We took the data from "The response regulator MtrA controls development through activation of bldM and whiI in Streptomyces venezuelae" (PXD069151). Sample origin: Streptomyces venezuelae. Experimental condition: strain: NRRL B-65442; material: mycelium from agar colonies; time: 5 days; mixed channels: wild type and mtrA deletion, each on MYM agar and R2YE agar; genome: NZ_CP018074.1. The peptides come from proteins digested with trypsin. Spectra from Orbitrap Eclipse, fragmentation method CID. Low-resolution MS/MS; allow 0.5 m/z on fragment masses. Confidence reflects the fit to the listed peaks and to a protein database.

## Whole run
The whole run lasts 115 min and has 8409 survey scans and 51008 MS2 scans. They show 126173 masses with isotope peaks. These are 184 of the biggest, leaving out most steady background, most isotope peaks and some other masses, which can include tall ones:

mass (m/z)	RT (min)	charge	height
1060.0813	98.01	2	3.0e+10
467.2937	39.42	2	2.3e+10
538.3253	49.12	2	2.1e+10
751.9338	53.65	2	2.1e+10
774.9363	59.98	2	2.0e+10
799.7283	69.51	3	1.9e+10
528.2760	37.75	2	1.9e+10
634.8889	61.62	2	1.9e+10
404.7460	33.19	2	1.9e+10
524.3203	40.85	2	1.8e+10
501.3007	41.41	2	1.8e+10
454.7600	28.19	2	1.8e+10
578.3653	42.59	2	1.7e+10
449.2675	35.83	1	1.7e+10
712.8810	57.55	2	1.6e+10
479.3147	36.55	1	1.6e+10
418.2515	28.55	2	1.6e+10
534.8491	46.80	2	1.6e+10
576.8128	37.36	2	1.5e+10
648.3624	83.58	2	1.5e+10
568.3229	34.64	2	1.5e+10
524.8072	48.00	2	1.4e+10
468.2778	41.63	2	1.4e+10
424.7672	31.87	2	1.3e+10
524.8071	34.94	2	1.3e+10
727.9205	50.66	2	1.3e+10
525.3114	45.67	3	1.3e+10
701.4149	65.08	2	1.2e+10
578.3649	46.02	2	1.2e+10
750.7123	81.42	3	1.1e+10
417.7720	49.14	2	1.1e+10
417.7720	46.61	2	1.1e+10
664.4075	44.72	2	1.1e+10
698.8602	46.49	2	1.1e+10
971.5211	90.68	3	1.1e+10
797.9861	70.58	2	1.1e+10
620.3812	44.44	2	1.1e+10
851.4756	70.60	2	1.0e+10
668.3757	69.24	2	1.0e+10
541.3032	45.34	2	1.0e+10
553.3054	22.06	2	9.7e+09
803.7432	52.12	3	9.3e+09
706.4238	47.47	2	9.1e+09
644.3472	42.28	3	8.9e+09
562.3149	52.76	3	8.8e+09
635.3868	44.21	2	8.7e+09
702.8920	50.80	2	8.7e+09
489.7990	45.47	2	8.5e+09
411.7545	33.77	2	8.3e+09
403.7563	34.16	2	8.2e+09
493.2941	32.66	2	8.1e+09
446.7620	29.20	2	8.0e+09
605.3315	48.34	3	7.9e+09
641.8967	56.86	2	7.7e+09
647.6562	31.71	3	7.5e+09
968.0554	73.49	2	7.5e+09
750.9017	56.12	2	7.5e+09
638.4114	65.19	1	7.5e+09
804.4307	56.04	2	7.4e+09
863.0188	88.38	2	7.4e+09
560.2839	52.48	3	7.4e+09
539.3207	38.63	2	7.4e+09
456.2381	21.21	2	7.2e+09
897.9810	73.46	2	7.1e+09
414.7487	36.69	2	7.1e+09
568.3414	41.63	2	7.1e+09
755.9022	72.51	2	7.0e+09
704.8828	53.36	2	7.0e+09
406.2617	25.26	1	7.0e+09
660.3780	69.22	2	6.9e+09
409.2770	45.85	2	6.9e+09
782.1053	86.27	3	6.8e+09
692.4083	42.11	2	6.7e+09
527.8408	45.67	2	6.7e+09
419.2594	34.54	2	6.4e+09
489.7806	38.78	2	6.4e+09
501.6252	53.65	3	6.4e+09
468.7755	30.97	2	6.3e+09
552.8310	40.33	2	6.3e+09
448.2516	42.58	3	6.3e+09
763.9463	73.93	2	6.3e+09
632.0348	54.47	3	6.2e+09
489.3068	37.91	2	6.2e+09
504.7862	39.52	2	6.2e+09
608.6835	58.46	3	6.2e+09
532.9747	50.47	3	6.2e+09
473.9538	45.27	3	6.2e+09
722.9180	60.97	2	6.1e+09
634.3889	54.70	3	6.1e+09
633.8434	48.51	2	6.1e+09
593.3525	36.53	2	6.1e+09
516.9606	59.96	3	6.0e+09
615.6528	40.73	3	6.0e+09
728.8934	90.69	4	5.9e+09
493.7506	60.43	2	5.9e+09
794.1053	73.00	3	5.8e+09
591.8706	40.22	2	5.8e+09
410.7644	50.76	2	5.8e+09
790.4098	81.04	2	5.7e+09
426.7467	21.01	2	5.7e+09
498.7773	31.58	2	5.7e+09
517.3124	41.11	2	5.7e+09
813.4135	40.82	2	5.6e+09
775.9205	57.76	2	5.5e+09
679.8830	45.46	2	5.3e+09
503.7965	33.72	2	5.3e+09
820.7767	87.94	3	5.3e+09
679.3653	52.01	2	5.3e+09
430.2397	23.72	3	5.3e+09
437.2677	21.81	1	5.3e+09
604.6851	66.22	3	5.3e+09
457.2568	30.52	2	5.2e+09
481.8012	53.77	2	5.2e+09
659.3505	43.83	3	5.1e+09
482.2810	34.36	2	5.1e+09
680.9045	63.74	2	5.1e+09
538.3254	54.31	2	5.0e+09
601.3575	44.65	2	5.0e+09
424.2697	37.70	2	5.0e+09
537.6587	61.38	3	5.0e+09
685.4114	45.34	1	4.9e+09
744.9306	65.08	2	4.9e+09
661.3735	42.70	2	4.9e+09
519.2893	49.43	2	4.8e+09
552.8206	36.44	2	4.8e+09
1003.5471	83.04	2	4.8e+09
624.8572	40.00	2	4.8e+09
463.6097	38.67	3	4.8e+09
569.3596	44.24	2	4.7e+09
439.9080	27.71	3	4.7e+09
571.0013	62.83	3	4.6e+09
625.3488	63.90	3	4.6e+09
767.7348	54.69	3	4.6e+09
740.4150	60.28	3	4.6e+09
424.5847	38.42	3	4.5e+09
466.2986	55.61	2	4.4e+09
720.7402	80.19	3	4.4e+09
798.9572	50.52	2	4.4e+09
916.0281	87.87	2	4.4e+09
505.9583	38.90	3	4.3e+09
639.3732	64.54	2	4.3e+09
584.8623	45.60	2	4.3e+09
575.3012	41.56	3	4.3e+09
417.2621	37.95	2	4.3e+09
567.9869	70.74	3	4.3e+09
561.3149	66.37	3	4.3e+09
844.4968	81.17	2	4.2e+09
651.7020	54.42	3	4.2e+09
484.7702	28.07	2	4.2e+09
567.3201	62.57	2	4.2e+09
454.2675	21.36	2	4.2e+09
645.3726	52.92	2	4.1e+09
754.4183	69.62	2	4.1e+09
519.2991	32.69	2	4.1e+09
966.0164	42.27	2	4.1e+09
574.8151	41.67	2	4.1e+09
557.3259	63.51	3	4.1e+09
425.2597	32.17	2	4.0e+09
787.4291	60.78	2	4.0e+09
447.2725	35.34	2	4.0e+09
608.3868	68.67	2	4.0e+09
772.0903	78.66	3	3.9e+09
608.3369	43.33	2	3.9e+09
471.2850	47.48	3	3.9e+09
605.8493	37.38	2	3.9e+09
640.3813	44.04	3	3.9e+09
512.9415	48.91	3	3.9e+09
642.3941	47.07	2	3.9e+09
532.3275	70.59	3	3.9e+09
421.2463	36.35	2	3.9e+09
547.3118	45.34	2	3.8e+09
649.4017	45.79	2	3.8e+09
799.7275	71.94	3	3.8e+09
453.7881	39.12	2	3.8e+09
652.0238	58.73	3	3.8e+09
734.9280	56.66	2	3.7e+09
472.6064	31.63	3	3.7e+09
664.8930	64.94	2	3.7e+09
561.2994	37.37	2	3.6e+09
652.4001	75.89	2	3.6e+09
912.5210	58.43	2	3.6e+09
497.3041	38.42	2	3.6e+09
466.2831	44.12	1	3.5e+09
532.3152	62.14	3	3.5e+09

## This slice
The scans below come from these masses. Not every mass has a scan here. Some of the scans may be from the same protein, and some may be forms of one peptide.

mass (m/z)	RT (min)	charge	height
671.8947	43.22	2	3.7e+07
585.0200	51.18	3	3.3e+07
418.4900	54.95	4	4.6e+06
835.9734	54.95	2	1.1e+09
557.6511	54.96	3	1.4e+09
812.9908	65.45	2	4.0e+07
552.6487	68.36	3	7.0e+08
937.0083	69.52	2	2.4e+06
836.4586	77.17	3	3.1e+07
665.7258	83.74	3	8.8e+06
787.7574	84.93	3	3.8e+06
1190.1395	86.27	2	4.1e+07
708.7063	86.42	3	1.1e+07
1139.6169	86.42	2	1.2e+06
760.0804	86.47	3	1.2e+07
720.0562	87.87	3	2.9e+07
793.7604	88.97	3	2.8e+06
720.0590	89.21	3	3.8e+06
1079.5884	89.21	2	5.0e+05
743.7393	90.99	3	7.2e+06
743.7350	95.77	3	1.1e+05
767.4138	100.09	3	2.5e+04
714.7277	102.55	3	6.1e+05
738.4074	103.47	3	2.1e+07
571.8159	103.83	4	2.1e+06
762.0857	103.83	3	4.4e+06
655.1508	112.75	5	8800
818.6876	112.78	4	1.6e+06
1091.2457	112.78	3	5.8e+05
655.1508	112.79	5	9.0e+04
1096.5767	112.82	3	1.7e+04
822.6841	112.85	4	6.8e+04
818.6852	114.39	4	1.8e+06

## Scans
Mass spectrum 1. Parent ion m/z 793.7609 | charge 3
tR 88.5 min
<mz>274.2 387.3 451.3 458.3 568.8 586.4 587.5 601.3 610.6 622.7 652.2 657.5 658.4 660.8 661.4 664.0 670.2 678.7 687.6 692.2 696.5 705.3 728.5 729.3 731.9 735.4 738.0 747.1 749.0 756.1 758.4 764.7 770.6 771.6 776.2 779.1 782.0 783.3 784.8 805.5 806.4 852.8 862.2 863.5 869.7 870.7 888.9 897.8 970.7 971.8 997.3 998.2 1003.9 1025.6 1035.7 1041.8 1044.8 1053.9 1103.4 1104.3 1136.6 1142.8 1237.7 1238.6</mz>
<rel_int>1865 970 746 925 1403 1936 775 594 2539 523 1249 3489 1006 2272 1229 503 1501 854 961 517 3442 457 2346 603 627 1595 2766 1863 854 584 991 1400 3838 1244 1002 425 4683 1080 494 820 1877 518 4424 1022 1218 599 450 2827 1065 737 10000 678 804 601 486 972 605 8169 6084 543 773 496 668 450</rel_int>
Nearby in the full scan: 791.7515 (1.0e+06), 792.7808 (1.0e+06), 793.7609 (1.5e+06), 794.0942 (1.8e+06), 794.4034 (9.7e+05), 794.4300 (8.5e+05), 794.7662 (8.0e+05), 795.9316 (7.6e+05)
Peak annotations: y2 (274.2); y3 (387.3); y4 (458.3); y5 (586.4); y6 (657.5); y7 (770.6); y8 (869.7); y9 (970.7); y10 (1041.8); y11 (1142.8); b4 (735.4); b5 (806.4); b6 (863.5); b9 (1136.6); b9 2+ (568.8); b10 (1237.7); b11 2+ (670.2); b12 2+ (705.3); b13 2+ (756.1); b14 2+ (805.5); b15 2+ (862.2); b16 2+ (897.8); b18 2+ (997.3); b19 2+ (1053.9); b20 2+ (1103.4); y13-H2O 2+ (664.0); b10-H2O 2+ (610.6); b12-H2O 2+ (696.5); b13-H2O 2+ (747.1); b19-H2O 2+ (1044.8); y5 M+1 (587.5); y6 M+1 (658.4); y7 M+1 (771.6); y8 M+1 (870.7); y9 M+1 (971.8); b10 M+1 (1238.6)
Plausible peptides:
1. (tmtpro)-TDDVAGDGTTTATVLAQALVR	99%

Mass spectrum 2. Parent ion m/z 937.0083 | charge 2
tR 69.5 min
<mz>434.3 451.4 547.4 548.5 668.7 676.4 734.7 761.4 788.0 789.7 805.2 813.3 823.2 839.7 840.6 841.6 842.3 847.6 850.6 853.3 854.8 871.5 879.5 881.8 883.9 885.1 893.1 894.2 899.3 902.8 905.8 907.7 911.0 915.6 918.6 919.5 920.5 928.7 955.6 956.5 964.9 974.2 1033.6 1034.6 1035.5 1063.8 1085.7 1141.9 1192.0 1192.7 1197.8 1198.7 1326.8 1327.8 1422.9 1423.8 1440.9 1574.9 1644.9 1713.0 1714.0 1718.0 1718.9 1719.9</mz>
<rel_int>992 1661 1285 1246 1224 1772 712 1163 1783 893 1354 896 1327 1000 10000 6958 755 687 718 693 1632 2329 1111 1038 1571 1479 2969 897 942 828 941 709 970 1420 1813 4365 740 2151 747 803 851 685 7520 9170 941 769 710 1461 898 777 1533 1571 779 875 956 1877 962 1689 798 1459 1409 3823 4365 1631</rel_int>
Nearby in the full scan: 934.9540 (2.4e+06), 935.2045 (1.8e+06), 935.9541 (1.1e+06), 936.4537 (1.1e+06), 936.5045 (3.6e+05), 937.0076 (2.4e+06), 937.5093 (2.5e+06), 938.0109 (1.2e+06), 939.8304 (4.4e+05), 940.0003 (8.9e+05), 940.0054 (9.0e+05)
Peak annotations: y1 (451.4); y4 (840.6); y5 (955.6); y7 (1197.8); y8 (1326.8); b1 (434.3); b2 (547.4); b3 (676.4); b5 (918.6); b6 (1033.6); y4 M+1 (841.6)
Plausible peptides:
1. (tmtpro)-EIELEDPYEK(tmtpro)	99%

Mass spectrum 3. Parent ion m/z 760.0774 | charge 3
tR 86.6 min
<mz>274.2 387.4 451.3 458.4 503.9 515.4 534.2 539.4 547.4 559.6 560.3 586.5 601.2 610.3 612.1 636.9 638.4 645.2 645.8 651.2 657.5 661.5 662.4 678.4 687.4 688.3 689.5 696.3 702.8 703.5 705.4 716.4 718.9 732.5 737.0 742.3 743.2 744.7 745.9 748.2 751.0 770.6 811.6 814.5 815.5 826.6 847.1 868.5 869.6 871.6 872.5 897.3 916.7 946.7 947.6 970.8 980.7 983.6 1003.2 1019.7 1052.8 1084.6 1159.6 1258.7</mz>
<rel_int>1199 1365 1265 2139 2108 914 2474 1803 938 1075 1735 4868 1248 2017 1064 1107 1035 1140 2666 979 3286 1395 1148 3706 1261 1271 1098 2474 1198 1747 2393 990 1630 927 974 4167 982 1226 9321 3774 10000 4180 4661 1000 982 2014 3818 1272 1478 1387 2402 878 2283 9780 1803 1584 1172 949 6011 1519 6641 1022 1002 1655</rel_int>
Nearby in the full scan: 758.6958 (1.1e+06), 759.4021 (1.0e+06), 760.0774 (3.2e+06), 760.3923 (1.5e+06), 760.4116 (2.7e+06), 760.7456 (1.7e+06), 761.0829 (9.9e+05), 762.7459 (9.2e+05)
Relative to scan 1, this peptide measures about 101.05 Da lighter. The peaks in common include that scan's y2, y3, y4, y5, y6, y7, y8 and y9. Moved by the same mass, divided by the ion's charge: scan 1's b5 to 705.4 (b4 here), b15 2+ to 811.6 (b14 2+ here), b16 2+ to 847.1 (b15 2+ here), b18 2+ to 946.7 (b17 2+ here), b19 2+ to 1003.2 (b18 2+ here).
Peak annotations: y2 (274.2); y3 (387.4); y4 (458.4); y5 (586.5); y6 (657.5); y7 (770.6); y8 (869.6); y9 (970.8); y18 2+ (872.5); b4 (705.4); b14 2+ (811.6); b15 2+ (847.1); b17 2+ (946.7); b18 2+ (1003.2); b19 2+ (1052.8); b4-H2O (687.4); b13-H2O 2+ (745.9)
Plausible peptides:
1. (tmtpro)-DDVAGDGTTTATVLAQALVR	99%

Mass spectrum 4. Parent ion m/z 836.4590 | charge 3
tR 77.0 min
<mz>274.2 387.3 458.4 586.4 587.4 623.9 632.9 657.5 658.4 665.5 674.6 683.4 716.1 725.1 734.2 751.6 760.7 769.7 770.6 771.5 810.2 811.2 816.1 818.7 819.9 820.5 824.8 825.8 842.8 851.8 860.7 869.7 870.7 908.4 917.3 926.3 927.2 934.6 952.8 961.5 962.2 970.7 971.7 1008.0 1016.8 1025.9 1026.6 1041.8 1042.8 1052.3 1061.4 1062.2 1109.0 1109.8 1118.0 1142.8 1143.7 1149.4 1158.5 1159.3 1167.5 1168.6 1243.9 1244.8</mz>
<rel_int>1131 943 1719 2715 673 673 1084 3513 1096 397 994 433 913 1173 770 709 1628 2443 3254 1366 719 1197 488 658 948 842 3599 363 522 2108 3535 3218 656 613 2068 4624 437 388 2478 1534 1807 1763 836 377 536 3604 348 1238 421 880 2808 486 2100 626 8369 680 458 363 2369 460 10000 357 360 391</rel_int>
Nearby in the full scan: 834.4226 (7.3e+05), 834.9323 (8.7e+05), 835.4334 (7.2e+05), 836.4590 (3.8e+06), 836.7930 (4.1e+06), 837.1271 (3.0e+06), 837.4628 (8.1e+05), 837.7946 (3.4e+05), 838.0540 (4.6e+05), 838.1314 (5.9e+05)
Relative to scan 1, this peptide measures about 128.09 Da heavier. Shared peaks include scan 1's y4, y5, y6, y7, y8, y9, y10 and y11. Shifted by that mass, divided by the ion's charge: that scan's b5 to 934.6 (b6 here), b9 2+ to 632.9 (b10 2+ here), b11 2+ to 734.2 (b12 2+ here), b12 2+ to 769.7 (b13 2+ here), b13 2+ to 819.9 (b14 2+ here).
Peak annotations: y2 (274.2); y3 (387.3); y4 (458.4); y5 (586.4); y6 (657.5); y7 (770.6); y8 (869.7); y9 (970.7); y10 (1041.8); y11 (1142.8); y12 (1243.9); b6 (934.6); b10 2+ (632.9); b11 2+ (683.4); b12 2+ (734.2); b13 2+ (769.7); b14 2+ (819.9); b16 2+ (926.3); b17 2+ (961.5); b18 2+ (1025.9); b19 2+ (1061.4); b20 2+ (1118.0); b21 2+ (1167.5); b11-H2O 2+ (674.6); b12-H2O 2+ (725.1); b13-H2O 2+ (760.7); b14-H2O 2+ (811.2); b15-H2O 2+ (860.7); b16-H2O 2+ (917.3); b18-H2O 2+ (1016.8); b19-H2O 2+ (1052.3); y5 M+1 (587.4); y6 M+1 (658.4); y7 M+1 (771.5); y8 M+1 (870.7); y9 M+1 (971.7); y10 M+1 (1042.8); y11 M+1 (1143.7)
Plausible peptides:
1. K(tmtpro)TDDVAGDGTTTATVLAQALVR	80%
2. (tmtpro)-KTDDVAGDGTTTATVLAQALVR	15%

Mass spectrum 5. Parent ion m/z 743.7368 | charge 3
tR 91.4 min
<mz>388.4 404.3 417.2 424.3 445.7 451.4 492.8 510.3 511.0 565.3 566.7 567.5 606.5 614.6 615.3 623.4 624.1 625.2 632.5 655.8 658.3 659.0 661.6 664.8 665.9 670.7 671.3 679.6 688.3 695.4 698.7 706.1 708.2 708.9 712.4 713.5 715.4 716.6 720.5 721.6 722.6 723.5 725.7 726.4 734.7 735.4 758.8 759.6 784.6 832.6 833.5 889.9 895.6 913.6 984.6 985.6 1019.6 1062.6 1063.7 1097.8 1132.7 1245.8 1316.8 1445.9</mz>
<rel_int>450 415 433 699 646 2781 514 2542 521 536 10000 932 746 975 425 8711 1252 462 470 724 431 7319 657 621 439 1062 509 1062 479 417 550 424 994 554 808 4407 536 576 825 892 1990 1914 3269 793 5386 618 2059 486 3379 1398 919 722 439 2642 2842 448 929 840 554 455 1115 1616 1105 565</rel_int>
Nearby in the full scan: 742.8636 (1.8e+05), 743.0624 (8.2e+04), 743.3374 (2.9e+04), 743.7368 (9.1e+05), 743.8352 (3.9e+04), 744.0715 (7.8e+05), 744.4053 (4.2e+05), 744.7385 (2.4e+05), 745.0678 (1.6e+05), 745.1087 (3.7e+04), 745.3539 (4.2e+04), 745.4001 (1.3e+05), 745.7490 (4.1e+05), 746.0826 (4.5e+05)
Peak annotations: y1 (451.4); y3 (713.5); y4 (784.6); y5 (913.6); y6 (984.6); y9 2+ (670.7); b4 (720.5); b7 (1019.6); b7 2+ (510.3); b8 (1132.7); b8 2+ (566.7); b9 (1245.8); b9 2+ (623.4); b10 (1316.8); b10 2+ (659.0); b11 (1445.9); b12 2+ (758.8); b13 2+ (832.6); y3-H2O (695.4); y5-H2O (895.6); y9-H2O 2+ (661.6); b9-H2O 2+ (614.6); y6 M+1 (985.6)
Plausible peptides:
1. (tmtpro)-ADTQIGELIAEAM(ox)DK(tmtpro)	99%

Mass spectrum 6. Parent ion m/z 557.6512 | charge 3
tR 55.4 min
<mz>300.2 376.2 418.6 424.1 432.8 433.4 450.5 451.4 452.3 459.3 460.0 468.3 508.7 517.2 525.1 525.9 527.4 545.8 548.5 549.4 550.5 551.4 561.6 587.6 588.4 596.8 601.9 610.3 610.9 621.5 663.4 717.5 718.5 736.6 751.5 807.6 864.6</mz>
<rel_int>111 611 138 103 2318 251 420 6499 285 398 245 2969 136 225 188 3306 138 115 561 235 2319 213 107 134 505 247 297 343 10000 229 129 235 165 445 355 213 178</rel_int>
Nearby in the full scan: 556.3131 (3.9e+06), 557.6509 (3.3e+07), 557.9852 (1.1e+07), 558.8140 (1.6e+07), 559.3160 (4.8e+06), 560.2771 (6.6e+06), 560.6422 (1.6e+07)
Peak annotations: y1 (451.4); y2 (550.5); y3 (621.5); y4 (736.6); y5 (807.6); b4 (751.5); b5 (864.6); b5 2+ (432.8); b6 2+ (468.3); b7 2+ (525.9); b9 2+ (610.9); b6-H2O 2+ (459.3); b9-H2O 2+ (601.9); y1 M+1 (452.3); y2 M+1 (551.4)
Plausible peptides:
1. (tmtpro)-GM(ox)NQLADAVK(tmtpro)	99%

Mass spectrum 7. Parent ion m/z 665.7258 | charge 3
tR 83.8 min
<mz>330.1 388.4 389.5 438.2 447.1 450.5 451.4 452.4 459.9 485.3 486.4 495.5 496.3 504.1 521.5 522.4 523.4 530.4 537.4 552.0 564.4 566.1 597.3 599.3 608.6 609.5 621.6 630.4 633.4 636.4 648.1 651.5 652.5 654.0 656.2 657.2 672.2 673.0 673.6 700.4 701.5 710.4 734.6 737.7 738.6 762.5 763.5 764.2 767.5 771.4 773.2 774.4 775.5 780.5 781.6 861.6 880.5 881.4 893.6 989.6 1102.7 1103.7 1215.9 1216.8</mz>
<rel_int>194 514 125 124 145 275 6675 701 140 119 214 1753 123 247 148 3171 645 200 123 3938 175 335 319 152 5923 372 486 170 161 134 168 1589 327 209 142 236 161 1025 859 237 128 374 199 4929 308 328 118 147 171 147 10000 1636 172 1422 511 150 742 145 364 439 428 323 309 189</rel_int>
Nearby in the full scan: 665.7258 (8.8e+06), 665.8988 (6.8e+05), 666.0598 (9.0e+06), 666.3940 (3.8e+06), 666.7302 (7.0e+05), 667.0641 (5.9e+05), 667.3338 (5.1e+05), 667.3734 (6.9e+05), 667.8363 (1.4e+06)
Peak annotations: y1 (451.4); y2 (522.4); y3 (651.5); y4 (780.5); y5 (893.6); b8 2+ (495.5); b9 (1102.7); b9 2+ (552.0); b10 2+ (608.6); b11 2+ (673.0); b12 2+ (737.7); b13 2+ (773.2); y4-H2O (762.5); y7-H2O 2+ (530.4); b8-H2O 2+ (486.4); y1 M+1 (452.4); y2 M+1 (523.4); y3 M+1 (652.5); y4-H2O M+1 (763.5); y4 M+1 (781.6); b9 M+1 (1103.7)
Plausible peptides:
1. (tmtpro)-AVEAVSGALLEQ(deam)AK(tmtpro)	99%

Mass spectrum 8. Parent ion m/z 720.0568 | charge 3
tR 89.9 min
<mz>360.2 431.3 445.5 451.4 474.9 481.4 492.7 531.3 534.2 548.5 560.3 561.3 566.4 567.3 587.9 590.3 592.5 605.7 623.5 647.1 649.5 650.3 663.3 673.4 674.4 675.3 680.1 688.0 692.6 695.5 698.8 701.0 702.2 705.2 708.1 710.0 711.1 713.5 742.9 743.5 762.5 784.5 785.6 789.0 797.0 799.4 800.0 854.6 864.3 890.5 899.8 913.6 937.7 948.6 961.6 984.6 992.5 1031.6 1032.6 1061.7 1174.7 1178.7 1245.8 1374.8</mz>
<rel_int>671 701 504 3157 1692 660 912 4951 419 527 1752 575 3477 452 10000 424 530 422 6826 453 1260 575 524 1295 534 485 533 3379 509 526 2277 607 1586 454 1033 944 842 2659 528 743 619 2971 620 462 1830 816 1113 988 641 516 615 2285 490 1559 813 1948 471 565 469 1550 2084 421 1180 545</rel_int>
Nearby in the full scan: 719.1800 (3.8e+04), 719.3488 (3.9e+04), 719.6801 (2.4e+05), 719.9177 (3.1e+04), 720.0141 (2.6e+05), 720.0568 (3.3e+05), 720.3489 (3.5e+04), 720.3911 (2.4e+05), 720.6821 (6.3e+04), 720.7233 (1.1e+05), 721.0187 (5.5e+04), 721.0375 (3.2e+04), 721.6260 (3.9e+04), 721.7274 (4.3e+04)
Relative to scan 5, this peptide measures about 71.04 Da lighter. Shared peaks include scan 5's y1, y3, y4, y5 and y6. Shifted by that mass, divided by the ion's charge: that scan's b4 to 649.5 (b3 here), b7 to 948.6 (b6 here), b7 2+ to 474.9 (b6 2+ here), b8 to 1061.7 (b7 here), b8 2+ to 531.3 (b7 2+ here).
Peak annotations: y1 (451.4); y2 (566.4); y3 (713.5); y4 (784.5); y5 (913.6); y6 (984.6); y10 2+ (698.8); b3 (649.5); b4 (762.5); b6 (948.6); b6 2+ (474.9); b7 (1061.7); b7 2+ (531.3); b8 (1174.7); b8 2+ (587.9); b9 (1245.8); b9 2+ (623.5); b10 (1374.8); b10 2+ (688.0); b12 2+ (797.0); b13 2+ (854.6); y2-H2O (548.5); y3-H2O (695.5); y2 M+1 (567.3); b3 M+1 (650.3); y4 M+1 (785.6)
Plausible peptides:
1. (tmtpro)-DTQIGELIAEAM(ox)DK(tmtpro)	99%

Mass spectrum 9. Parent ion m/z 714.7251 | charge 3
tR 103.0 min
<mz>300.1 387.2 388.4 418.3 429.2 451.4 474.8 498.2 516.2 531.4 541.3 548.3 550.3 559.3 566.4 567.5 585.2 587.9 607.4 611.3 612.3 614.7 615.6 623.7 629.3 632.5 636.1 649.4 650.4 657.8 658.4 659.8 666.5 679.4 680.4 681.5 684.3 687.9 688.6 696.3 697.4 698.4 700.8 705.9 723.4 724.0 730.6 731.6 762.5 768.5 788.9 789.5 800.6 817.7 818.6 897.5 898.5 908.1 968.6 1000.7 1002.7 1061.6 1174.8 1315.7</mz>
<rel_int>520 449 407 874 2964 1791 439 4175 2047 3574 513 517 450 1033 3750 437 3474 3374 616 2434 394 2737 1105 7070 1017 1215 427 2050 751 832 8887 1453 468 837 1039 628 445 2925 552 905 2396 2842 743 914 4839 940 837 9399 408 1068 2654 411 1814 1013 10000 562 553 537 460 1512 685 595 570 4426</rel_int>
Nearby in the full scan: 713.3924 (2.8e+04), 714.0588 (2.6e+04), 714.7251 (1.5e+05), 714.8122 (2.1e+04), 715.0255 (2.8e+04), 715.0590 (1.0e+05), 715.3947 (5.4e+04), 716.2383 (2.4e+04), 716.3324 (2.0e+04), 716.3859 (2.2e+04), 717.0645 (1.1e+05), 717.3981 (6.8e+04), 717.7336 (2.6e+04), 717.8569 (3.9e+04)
Relative to scan 8, this peptide measures about 16.00 Da lighter. Recurring here: that scan's b7, b7 2+, b8, b8 2+, b9 2+, b10 2+, y1 and y2. Moved by the same mass, divided by the ion's charge: scan 8's b12 2+ to 788.9, y3 to 697.4, y4 to 768.5, y5 to 897.5, y6 to 968.6.
Peak annotations: y1 (451.4); y2 (566.4); y3 (697.4); y4 (768.5); y5 (897.5); y6 (968.6); y7 2+ (541.3); b3 (649.4); b4 (762.5); b7 (1061.6); b7 2+ (531.4); b8 (1174.8); b8 2+ (587.9); b9 2+ (623.7); b10 2+ (687.9); b11 2+ (723.4); b12 2+ (788.9); y2-H2O (548.3); y3-NH3 (680.4); y2 M+1 (567.5); b3 M+1 (650.4)
Plausible peptides:
1. (tmtpro)-DTQIGELIAEAMDK(tmtpro)	90%

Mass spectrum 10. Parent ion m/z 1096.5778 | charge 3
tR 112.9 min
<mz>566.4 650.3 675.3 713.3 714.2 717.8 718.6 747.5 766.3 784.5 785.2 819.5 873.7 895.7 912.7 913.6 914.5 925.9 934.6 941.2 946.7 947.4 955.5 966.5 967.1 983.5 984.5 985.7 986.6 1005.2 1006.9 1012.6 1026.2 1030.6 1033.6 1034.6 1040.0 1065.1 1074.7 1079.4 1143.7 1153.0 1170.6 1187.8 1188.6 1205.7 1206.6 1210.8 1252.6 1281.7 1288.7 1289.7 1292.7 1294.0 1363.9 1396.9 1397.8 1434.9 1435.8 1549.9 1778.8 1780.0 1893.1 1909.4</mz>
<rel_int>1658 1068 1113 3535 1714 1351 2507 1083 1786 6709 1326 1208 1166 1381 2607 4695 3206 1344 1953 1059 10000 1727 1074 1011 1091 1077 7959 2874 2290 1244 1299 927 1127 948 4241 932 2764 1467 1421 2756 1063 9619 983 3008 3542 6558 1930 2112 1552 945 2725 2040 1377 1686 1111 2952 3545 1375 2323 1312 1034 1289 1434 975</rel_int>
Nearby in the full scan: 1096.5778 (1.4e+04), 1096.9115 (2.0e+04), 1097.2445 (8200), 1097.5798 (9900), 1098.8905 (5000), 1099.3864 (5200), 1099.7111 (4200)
Against scan 5, this peptide measures about 1058.52 Da heavier. The peaks in common include that scan's y3, y4, y5 and y6. Shifted by that mass, divided by the ion's charge: that scan's b4 to 1778.8 (b15 here), b9 2+ to 1153.0 (b20 2+ here).
Peak annotations: y2 (566.4); y3 (713.3); y4 (784.5); y5 (913.6); y6 (984.5); y8 (1210.8); y10 (1396.9); y12 2+ (819.5); b3 (675.3); b6 (934.6); b9 (1205.7); b10 (1292.7); b12 (1434.9); b13 (1549.9); b15 (1778.8); b16 2+ (946.7); b20 2+ (1153.0); b22 2+ (1252.6); b8-H2O (1074.7); b18-H2O 2+ (1030.6); b20-H2O 2+ (1143.7); b9-H2O or b21 2+ (1187.8); b11 or y24 2+ (1363.9); y3 M+1 (714.2); y5 M+1 (914.5); y6 M+1 (985.7); b9 M+1 (1206.6); b15 M+1 (1780.0)
Plausible peptides:
1. (tmtpro)-EQIASTASISAADTQIGELIAEAM(ox)DK(tmtpro)	99%

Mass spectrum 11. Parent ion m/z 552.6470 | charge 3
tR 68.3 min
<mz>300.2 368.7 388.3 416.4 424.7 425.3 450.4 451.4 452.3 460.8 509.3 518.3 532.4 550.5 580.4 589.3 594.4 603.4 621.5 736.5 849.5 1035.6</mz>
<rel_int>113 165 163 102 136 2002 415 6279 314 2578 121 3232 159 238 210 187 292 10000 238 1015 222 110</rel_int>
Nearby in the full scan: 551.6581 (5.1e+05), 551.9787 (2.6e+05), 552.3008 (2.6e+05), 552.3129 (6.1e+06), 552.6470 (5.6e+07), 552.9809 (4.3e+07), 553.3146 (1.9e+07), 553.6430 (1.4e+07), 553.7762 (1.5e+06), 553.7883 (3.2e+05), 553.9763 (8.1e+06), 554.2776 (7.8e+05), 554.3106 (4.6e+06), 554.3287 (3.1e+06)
Compared with scan 6, the neutral mass is about 15.01 Da lighter. The peaks in common include scan 6's y1, y2 and y3. Moved by the same mass, divided by the ion's charge: scan 6's b5 to 849.5, b5 2+ to 425.3, b7 2+ to 518.3, b9 2+ to 603.4.
Peak annotations: y1 (451.4); y2 (550.5); y3 (621.5); b5 (849.5); b5 2+ (425.3); b7 (1035.6); b7 2+ (518.3); b9 2+ (603.4); b9-H2O 2+ (594.4); a3 (580.4); b6 2+ or y6 2+ (460.8); b4 or y4 (736.5); y1 M+1 (452.3)
Plausible peptides:
1. (tmtpro)-GMN(deam)QLADAVK(tmtpro)	70%
2. (tmtpro)-GMNQ(deam)LADAVK(tmtpro)	25%

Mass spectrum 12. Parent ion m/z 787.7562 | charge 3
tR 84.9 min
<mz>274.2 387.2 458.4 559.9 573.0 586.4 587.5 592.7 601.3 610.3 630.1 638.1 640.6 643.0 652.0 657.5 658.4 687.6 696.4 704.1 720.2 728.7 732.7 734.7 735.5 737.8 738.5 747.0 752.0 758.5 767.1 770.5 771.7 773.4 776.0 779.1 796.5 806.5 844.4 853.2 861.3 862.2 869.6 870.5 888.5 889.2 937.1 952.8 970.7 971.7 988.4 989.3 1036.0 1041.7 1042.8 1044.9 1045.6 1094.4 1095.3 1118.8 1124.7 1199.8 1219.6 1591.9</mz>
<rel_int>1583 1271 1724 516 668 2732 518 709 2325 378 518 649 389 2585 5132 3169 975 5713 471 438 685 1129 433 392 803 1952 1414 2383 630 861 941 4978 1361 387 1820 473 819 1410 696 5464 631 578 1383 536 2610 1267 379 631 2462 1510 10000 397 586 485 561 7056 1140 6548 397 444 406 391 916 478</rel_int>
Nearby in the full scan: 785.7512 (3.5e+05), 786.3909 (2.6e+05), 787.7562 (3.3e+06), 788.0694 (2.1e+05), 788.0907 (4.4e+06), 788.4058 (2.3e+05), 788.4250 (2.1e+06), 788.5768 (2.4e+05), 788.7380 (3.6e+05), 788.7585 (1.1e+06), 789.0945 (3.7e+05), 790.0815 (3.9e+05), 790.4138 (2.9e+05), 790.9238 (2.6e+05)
Peak annotations: no ion series assigned
Plausible peptides: not identified

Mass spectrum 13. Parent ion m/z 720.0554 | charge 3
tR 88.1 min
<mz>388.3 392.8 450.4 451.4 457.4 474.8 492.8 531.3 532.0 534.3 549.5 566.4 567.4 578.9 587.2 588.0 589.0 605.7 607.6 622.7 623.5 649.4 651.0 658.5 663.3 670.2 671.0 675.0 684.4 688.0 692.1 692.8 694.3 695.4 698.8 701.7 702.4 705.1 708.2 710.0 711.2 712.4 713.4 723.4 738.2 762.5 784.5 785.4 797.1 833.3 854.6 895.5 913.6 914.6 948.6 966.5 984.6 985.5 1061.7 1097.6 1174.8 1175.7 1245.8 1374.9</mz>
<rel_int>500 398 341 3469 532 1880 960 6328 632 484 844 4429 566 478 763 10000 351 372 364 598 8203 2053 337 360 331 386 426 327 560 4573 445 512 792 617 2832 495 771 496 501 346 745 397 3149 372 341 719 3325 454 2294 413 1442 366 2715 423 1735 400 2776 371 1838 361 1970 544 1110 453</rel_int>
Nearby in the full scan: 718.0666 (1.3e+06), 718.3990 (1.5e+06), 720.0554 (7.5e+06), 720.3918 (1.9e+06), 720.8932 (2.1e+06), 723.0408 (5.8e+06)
The same precursor as scan 8, but 2 min earlier. Shared peaks include that scan's b13 2+, y1, y2, y3, y4, y5, y6 and y10 2+.
Peak annotations: y1 (451.4); y2 (566.4); y3 (713.4); y4 (784.5); y4 2+ (392.8); y5 (913.6); y5 2+ (457.4); y6 (984.6); y6 2+ (492.8); y7 (1097.6); y7 2+ (549.5); y10 2+ (698.8); b3 (649.4); b4 (762.5); b6 (948.6); b6 2+ (474.8); b7 (1061.7); b7 2+ (531.3); b8 (1174.8); b8 2+ (588.0); b9 (1245.8); b9 2+ (623.5); b10 (1374.9); b10 2+ (688.0); b12 2+ (797.1); b13 2+ (854.6); y5-H2O (895.5); y6-H2O (966.5); b8-H2O 2+ (578.9); y2 M+1 (567.4); y4 M+1 (785.4); y5 M+1 (914.6); y6 M+1 (985.5); b8 M+1 (1175.7)
Plausible peptides:
1. (tmtpro)-DTQIGELIAEAM(ox)DK(tmtpro)	99%

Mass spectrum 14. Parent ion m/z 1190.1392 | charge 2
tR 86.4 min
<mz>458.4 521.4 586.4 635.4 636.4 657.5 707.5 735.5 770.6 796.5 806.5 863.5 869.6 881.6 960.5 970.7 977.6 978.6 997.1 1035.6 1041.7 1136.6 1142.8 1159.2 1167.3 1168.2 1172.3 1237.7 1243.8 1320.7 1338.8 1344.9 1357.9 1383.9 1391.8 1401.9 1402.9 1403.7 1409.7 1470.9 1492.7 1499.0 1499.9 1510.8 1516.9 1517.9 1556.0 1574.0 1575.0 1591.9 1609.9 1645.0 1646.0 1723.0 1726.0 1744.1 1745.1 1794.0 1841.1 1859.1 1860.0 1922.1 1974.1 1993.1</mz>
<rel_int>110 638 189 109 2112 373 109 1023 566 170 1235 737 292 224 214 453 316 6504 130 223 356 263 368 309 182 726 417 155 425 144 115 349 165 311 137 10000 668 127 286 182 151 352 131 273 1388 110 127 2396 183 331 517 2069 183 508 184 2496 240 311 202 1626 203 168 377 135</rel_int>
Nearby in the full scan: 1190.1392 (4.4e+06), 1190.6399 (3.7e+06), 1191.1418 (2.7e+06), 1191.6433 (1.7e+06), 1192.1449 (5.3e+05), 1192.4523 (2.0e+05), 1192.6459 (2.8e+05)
The same neutral mass as scan 1, at another charge, but 2 min earlier. Recurring here: scan 1's b10, y4, y6, y7, y8, y9, y10 and y11.
Peak annotations: y4 (458.4); y6 (657.5); y7 (770.6); y8 (869.6); y9 (970.7); y10 (1041.7); y11 (1142.8); y12 (1243.8); y13 (1344.9); y14 (1401.9); y15 (1516.9); y16 (1574.0); y17 (1645.0); y18 (1744.1); y19 (1859.1); y20 (1974.1); b2 (521.4); b3 (636.4); b4 (735.5); b5 (806.5); b6 (863.5); b7 (978.6); b8 (1035.6); b9 (1136.6); b10 (1237.7); b11 (1338.8); b12 (1409.7); b13 (1510.8); b14 (1609.9); b15 (1723.0); b16 (1794.0); b17 (1922.1); b18 (1993.1); y14-H2O (1383.9); y15-H2O (1499.0); y18-H2O (1726.0); y19-H2O (1841.1); b7-H2O (960.5); b11-H2O (1320.7); b12-H2O (1391.8); b14-H2O (1591.9); y14 M+1 (1402.9); y15 M+1 (1517.9); y16 M+1 (1575.0); y17 M+1 (1646.0); y18 M+1 (1745.1); y19 M+1 (1860.0)
Plausible peptides:
1. (tmtpro)-TDDVAGDGTTTATVLAQALVR	99%

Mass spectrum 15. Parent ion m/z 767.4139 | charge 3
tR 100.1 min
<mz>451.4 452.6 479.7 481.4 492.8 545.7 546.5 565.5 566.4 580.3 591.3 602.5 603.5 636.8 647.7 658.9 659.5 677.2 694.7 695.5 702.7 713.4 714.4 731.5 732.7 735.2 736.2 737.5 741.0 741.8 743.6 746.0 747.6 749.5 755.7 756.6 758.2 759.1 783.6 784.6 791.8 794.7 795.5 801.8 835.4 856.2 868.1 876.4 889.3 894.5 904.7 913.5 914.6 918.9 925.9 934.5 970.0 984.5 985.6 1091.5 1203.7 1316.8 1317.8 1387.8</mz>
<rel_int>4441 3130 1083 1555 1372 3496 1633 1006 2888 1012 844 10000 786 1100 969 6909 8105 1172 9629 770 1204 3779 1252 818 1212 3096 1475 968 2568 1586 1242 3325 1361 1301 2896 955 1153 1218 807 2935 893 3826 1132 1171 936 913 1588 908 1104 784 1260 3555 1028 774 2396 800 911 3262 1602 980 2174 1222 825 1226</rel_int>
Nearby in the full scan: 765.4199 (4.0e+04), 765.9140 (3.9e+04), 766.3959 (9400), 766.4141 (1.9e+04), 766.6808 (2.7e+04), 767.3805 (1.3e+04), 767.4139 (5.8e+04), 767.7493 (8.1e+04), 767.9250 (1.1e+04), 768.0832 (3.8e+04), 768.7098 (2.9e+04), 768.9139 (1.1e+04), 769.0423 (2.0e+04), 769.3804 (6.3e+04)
Against scan 5, the neutral mass is about 71.03 Da heavier. The peaks in common include that scan's y1, y3, y4, y5 and y6. Moved by the same mass, divided by the ion's charge: that scan's b7 2+ to 545.7 (b8 2+ here), b8 to 1203.7 (b9 here), b8 2+ to 602.5 (b9 2+ here), b9 to 1316.8 (b10 here), b9 2+ to 658.9 (b10 2+ here).
Peak annotations: y1 (451.4); y2 (566.4); y3 (713.4); y4 (784.6); y5 (913.5); y6 (984.5); y6 2+ (492.8); y11 2+ (755.7); b6 (904.7); b8 2+ (545.7); b9 (1203.7); b9 2+ (602.5); b10 (1316.8); b10 2+ (658.9); b11 (1387.8); b11 2+ (694.7); b12 2+ (759.1); b13 2+ (794.7); b14 2+ (868.1); y3 M+1 (714.4); y5 M+1 (914.6); y6 M+1 (985.6); b10 M+1 (1317.8)
Plausible peptides:
1. (tmtpro)-AADTQIGELIAEAM(ox)DK(tmtpro)	99%

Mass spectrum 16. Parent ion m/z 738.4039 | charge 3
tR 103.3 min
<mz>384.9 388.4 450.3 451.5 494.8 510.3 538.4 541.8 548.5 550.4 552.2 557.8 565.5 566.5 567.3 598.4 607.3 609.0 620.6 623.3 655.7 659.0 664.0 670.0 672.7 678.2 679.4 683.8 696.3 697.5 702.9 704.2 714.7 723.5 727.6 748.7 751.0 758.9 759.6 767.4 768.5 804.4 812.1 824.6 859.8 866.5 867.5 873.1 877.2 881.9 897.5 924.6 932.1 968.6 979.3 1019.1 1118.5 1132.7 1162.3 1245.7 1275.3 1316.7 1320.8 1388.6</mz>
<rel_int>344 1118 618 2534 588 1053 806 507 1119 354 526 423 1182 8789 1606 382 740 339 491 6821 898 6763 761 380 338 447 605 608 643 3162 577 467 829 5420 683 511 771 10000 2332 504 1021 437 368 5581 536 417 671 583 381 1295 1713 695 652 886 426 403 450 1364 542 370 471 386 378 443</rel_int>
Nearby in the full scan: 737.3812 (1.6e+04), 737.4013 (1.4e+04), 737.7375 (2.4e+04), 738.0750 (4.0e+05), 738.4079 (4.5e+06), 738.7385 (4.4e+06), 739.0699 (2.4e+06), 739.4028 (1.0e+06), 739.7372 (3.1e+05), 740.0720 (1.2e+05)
Compared with scan 5, the neutral mass is about 16.00 Da lighter. Shared peaks include that scan's b7 2+, b8, b9, b9 2+, b10, b10 2+, b12 2+ and y1. Shifted by that mass, divided by the ion's charge: scan 5's b13 2+ to 824.6, y3 to 697.5, y4 to 768.5, y5 to 897.5, y6 to 968.6.
Peak annotations: y1 (451.5); y2 (566.5); y3 (697.5); y4 (768.5); y5 (897.5); y6 (968.6); b7 2+ (510.3); b8 (1132.7); b9 (1245.7); b9 2+ (623.3); b10 (1316.7); b10 2+ (659.0); b11 2+ (723.5); b12 2+ (758.9); b13 2+ (824.6); b14 2+ (881.9); y2-H2O (548.5); y3-H2O (679.4); b11-H2O 2+ (714.7); b14-H2O 2+ (873.1); y2 M+1 (567.3)
Plausible peptides:
1. (tmtpro)-ADTQIGELIAEAMDK(tmtpro)	99%

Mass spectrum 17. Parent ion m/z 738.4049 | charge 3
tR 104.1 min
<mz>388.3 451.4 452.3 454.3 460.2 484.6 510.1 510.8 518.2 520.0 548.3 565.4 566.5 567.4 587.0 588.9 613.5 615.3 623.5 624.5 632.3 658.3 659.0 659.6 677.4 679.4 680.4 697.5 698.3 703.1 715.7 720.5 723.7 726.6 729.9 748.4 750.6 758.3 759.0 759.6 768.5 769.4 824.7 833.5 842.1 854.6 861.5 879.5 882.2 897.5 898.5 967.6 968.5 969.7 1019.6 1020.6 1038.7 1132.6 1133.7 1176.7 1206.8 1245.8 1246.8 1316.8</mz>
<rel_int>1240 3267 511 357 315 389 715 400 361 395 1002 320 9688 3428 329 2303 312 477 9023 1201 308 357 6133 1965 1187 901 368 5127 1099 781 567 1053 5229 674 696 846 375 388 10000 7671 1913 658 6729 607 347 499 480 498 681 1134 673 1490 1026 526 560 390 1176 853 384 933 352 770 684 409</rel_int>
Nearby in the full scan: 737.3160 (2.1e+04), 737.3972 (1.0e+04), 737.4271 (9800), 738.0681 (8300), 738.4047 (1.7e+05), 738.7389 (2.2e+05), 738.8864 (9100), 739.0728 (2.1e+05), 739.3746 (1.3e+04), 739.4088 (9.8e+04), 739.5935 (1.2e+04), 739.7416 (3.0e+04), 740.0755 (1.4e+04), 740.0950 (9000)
The same precursor as scan 16. The peaks in common include that scan's b12 2+, b13 2+, b14 2+, y1, y2, y3, y4 and y5.
Peak annotations: y1 (451.4); y2 (566.5); y3 (697.5); y4 (768.5); y5 (897.5); b4 (720.5); b5 (833.5); b7 (1019.6); b8 (1132.6); b9 (1245.8); b9 2+ (623.5); b10 (1316.8); b10 2+ (659.0); b11 2+ (723.7); b12 2+ (759.0); b13 2+ (824.7); b14 2+ (882.2); y2-H2O (548.3); y3-H2O (679.4); y5-H2O (879.5); y8-H2O 2+ (588.9); y1 M+1 (452.3); y2 M+1 (567.4); y3 M+1 (698.3); y4 M+1 (769.4); y5 M+1 (898.5); b7 M+1 (1020.6); b8 M+1 (1133.7); b9 M+1 (1246.8)
Plausible peptides:
1. (tmtpro)-ADTQIGELIAEAMDK(tmtpro)	99%

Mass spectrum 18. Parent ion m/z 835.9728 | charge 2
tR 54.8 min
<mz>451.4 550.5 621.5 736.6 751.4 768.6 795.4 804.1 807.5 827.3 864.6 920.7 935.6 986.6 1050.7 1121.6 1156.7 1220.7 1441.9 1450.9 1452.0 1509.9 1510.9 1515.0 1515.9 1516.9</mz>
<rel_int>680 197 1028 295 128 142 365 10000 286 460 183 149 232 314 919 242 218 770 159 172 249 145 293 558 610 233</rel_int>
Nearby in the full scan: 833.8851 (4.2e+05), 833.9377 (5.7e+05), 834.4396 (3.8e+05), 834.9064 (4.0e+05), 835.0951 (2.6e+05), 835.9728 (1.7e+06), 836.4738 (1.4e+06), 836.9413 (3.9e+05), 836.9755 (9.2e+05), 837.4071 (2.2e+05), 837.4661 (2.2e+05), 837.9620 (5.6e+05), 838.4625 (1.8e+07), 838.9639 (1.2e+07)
Same neutral mass as scan 6, in a different charge state. Shared peaks include scan 6's b4, b5, y1, y2, y3, y4 and y5.
Peak annotations: y1 (451.4); y2 (550.5); y3 (621.5); y4 (736.6); y5 (807.5); y6 (920.7); b4 (751.4); b5 (864.6); b6 (935.6); b7 (1050.7); b8 (1121.6); b9 (1220.7); p-H2O 2+ (827.3)
Plausible peptides:
1. (tmtpro)-GM(ox)NQLADAVK(tmtpro)	99%

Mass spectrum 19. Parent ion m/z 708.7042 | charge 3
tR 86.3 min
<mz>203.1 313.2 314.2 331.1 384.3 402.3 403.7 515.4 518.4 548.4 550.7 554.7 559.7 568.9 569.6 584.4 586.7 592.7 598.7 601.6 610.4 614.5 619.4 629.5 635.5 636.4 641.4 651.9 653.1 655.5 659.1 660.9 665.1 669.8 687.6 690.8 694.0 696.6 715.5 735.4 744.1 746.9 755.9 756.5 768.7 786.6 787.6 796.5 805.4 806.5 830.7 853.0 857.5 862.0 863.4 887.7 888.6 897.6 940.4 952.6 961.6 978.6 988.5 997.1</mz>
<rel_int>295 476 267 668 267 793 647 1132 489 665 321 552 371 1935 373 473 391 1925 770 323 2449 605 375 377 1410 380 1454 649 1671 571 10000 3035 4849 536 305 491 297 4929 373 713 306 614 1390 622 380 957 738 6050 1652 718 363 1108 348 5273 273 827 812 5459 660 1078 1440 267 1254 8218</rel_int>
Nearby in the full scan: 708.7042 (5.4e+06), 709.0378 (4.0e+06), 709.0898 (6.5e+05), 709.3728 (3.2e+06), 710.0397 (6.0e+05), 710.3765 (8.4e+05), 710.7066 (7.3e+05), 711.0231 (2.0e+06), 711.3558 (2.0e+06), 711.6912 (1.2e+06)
Against scan 1, the neutral mass is about 255.17 Da lighter. Shared peaks include that scan's b4, b9 2+, b13 2+, b14 2+, b15 2+, b16 2+ and b18 2+. Moved by the same mass: scan 1's y4 to 203.1 (y2 here), y6 to 402.3 (y4 here), y7 to 515.4 (y5 here), y8 to 614.5 (y6 here), y9 to 715.5 (y7 here).
Peak annotations: y2 (203.1); y4 (402.3); y5 (515.4); y6 (614.5); y7 (715.5); y8 (786.6); y9 (887.7); b4 (735.4); b7 (978.6); b9 2+ (568.9); b13 2+ (755.9); b14 2+ (805.4); b15 2+ (862.0); b16 2+ (897.6); b17 2+ (961.6); b18 2+ (997.1); y3-H2O (313.2); y4-H2O (384.3); b10-H2O 2+ (610.4); b11-H2O 2+ (660.9); b12-H2O 2+ (696.6); b14-H2O 2+ (796.5); b15-H2O 2+ (853.0); b17-H2O 2+ (952.6)
Plausible peptides:
1. (tmtpro)-TDDVAGDGTTTATVLAQAL	90%

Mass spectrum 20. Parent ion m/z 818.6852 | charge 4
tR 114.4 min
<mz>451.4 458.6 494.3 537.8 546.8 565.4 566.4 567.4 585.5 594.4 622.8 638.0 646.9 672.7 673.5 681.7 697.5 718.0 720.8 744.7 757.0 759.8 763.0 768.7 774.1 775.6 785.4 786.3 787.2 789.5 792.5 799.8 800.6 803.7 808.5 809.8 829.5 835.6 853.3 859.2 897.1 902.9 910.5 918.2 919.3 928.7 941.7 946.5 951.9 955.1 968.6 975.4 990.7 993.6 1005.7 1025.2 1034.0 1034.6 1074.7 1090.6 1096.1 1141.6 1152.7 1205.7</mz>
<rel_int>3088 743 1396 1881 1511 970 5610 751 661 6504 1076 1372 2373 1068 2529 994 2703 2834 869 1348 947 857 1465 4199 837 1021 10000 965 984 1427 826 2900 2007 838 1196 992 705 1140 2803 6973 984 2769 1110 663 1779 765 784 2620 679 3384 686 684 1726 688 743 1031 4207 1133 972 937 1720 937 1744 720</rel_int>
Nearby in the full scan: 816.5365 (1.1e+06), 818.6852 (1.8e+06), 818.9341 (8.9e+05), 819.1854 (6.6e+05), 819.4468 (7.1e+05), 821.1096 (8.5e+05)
Against scan 10, the neutral mass is about 16.00 Da lighter. Shared peaks include that scan's b9, b20 2+ and y2. Moved by the same mass: that scan's y3 to 697.5, y4 to 768.7, y6 to 968.6.
Peak annotations: y1 (451.4); y2 (566.4); y3 (697.5); y4 (768.7); y6 (968.6); y15 2+ (955.1); y16 2+ (990.7); y17 2+ (1034.0); y18 2+ (1090.6); b7 (1005.7); b9 (1205.7); b13 2+ (775.6); b17 2+ (975.4); b19 2+ (1096.1); b20 2+ (1152.7); b8-H2O (1074.7); y2 M+1 (567.4)
Plausible peptides:
1. (tmtpro)-EQIASTASISAADTQIGELIAEAMDK(tmtpro)	90%

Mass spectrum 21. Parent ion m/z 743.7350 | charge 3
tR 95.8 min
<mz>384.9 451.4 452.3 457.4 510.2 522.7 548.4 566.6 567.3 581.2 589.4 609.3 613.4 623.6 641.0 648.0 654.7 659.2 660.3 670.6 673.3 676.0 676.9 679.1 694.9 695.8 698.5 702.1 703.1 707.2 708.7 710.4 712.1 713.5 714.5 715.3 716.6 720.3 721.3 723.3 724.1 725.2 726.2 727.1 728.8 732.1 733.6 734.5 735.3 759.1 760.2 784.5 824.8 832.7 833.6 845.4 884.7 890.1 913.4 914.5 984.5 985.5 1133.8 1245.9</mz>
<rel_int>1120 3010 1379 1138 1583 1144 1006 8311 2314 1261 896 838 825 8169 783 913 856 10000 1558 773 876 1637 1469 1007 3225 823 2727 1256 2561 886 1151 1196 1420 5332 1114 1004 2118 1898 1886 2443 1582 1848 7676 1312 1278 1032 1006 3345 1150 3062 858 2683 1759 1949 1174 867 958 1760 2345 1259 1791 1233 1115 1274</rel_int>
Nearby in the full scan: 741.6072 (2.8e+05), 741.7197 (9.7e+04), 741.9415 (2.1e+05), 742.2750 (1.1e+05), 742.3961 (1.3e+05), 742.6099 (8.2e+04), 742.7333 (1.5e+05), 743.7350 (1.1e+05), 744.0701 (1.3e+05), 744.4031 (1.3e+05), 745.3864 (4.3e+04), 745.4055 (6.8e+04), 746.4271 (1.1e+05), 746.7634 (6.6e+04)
The same precursor as scan 5, but 4 min later. Recurring here: scan 5's b12 2+, b13 2+, y1, y3, y4, y5, y6 and y9 2+.
Peak annotations: y1 (451.4); y2 (566.6); y3 (713.5); y4 (784.5); y5 (913.4); y5 2+ (457.4); y6 (984.5); y9 2+ (670.6); b4 (720.3); b9 (1245.9); b9 2+ (623.6); b10 2+ (659.2); b12 2+ (759.1); b13 2+ (832.7); b14 2+ (890.1); y2-H2O (548.4); y3 M+1 (714.5); y5 M+1 (914.5); y6 M+1 (985.5)
Plausible peptides:
1. (tmtpro)-ADTQIGELIAEAM(ox)DK(tmtpro)	99%

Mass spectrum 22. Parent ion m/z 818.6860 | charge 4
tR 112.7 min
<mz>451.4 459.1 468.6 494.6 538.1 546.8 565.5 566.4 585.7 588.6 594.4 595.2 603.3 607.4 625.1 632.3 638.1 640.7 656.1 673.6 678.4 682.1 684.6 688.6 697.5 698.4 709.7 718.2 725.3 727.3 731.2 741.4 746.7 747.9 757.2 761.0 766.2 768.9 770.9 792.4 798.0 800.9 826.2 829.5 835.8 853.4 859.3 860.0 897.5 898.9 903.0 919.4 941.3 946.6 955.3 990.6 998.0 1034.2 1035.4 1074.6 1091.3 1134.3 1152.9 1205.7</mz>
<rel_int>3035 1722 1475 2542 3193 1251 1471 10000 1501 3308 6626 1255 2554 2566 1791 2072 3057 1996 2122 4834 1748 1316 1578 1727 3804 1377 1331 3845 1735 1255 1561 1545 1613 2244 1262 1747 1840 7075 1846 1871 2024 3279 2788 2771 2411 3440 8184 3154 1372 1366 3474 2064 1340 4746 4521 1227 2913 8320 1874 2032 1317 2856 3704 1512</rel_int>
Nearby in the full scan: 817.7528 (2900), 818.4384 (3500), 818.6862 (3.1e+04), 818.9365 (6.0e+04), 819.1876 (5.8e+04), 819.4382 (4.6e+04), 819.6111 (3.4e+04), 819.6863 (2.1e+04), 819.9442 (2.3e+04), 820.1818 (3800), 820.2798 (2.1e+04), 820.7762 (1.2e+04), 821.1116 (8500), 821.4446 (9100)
The same precursor as scan 20, but 2 min earlier. The peaks in common include scan 20's b9, b20 2+, y1, y2, y3, y15 2+, y16 2+ and y17 2+.
Peak annotations: y1 (451.4); y2 (566.4); y3 (697.5); y5 (897.5); y14 2+ (919.4); y15 2+ (955.3); y16 2+ (990.6); y17 2+ (1034.2); y19 2+ (1134.3); b4 (746.7); b9 (1205.7); b14 2+ (826.2); b16 2+ (946.6); b20 2+ (1152.9); b8-H2O (1074.6); y3 M+1 (698.4)
Plausible peptides:
1. (tmtpro)-EQIASTASISAADTQIGELIAEAMDK(tmtpro)	90%

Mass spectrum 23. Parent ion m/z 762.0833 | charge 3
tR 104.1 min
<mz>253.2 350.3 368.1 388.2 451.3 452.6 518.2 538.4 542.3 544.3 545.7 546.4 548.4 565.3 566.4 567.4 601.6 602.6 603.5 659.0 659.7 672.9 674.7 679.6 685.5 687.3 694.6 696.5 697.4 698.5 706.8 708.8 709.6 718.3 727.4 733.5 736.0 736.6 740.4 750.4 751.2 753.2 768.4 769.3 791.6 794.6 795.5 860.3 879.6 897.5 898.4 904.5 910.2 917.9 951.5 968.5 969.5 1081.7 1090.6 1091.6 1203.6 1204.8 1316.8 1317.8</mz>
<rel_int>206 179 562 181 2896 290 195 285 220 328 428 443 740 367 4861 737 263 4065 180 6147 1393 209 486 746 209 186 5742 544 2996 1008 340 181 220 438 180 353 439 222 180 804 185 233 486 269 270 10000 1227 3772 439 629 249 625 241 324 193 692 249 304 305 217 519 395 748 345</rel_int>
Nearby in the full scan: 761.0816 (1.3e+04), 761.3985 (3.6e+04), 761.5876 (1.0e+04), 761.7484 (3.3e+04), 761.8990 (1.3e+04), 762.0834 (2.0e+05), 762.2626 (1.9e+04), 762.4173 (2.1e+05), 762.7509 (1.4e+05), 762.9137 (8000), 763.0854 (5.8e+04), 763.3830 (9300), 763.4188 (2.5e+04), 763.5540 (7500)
Against scan 15, this peptide measures about 15.99 Da lighter. The peaks in common include scan 15's b9, b9 2+, b10, b10 2+, b11 2+, b13 2+, y1 and y2. Shifted by that mass, divided by the ion's charge: scan 15's b14 2+ to 860.3, y3 to 697.4, y4 to 768.4, y5 to 897.5, y6 to 968.5.
Peak annotations: y1 (451.3); y2 (566.4); y3 (697.4); y4 (768.4); y5 (897.5); y6 (968.5); y7 (1081.7); b5 (791.6); b6 (904.5); b8 (1090.6); b9 (1203.6); b9 2+ (602.6); b10 (1316.8); b10 2+ (659.0); b11 2+ (694.6); b13 2+ (794.6); b14 2+ (860.3); y2-H2O (548.4); y5-H2O (879.6); b3-H2O (544.3); b11-H2O 2+ (685.5); y2 M+1 (567.4); y3 M+1 (698.5); y4 M+1 (769.3); y5 M+1 (898.4); y6 M+1 (969.5); b8 M+1 (1091.6); b9 M+1 (1204.8); b10 M+1 (1317.8)
Plausible peptides:
1. (tmtpro)-AADTQIGELIAEAMDK(tmtpro)	99%

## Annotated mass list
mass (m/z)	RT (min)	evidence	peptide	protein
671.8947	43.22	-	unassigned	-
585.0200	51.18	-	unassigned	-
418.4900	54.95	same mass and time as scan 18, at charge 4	(tmtpro)-GM(ox)NQLADAVK(tmtpro)	groL
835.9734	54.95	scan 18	(tmtpro)-GM(ox)NQLADAVK(tmtpro)	groL
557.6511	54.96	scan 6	(tmtpro)-GM(ox)NQLADAVK(tmtpro)	groL
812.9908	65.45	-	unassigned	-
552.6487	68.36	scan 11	(tmtpro)-GMN(deam)QLADAVK(tmtpro) (site uncertain)	groL
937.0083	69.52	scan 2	(tmtpro)-EIELEDPYEK(tmtpro)	groL
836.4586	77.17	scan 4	K(tmtpro)TDDVAGDGTTTATVLAQALVR (site uncertain)	groL
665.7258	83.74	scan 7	(tmtpro)-AVEAVSGALLEQ(deam)AK(tmtpro)	groL
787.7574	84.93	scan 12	unassigned	-
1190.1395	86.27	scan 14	(tmtpro)-TDDVAGDGTTTATVLAQALVR	groL
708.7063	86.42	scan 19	(tmtpro)-TDDVAGDGTTTATVLAQAL	groL
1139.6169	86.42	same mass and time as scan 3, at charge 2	(tmtpro)-DDVAGDGTTTATVLAQALVR	groL
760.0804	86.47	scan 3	(tmtpro)-DDVAGDGTTTATVLAQALVR	groL
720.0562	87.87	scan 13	(tmtpro)-DTQIGELIAEAM(ox)DK(tmtpro)	groL
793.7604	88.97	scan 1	(tmtpro)-TDDVAGDGTTTATVLAQALVR	groL
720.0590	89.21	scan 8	(tmtpro)-DTQIGELIAEAM(ox)DK(tmtpro)	groL
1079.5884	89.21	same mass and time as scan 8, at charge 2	(tmtpro)-DTQIGELIAEAM(ox)DK(tmtpro)	groL
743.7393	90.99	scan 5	(tmtpro)-ADTQIGELIAEAM(ox)DK(tmtpro)	groL
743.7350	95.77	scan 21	(tmtpro)-ADTQIGELIAEAM(ox)DK(tmtpro)	groL
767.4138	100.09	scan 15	(tmtpro)-AADTQIGELIAEAM(ox)DK(tmtpro)	groL
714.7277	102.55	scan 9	(tmtpro)-DTQIGELIAEAMDK(tmtpro)	groL
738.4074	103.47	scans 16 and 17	(tmtpro)-ADTQIGELIAEAMDK(tmtpro)	groL
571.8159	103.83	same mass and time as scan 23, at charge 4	(tmtpro)-AADTQIGELIAEAMDK(tmtpro)	groL
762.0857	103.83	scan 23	(tmtpro)-AADTQIGELIAEAMDK(tmtpro)	groL
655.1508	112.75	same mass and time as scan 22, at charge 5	(tmtpro)-EQIASTASISAADTQIGELIAEAMDK(tmtpro)	groL
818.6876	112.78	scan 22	(tmtpro)-EQIASTASISAADTQIGELIAEAMDK(tmtpro)	groL
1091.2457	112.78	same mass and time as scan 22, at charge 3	(tmtpro)-EQIASTASISAADTQIGELIAEAMDK(tmtpro)	groL
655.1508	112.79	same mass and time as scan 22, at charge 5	(tmtpro)-EQIASTASISAADTQIGELIAEAMDK(tmtpro)	groL
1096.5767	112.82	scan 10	(tmtpro)-EQIASTASISAADTQIGELIAEAM(ox)DK(tmtpro)	groL
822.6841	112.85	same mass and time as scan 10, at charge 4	(tmtpro)-EQIASTASISAADTQIGELIAEAM(ox)DK(tmtpro)	groL
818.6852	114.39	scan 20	(tmtpro)-EQIASTASISAADTQIGELIAEAMDK(tmtpro)	groL

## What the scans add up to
- Scans 1, 2, 3, 4, 5, 6, 7, 8, 9, 10, 11, 13, 14, 15, 16, 17, 18, 19, 20, 21, 22 and 23: 11 peptides of Chaperonin GroEL (groL, A0A5P2AT64). These scans cover residues 18-27, 58-67, 79-100, 122-135 and 141-166 of its 542 residues.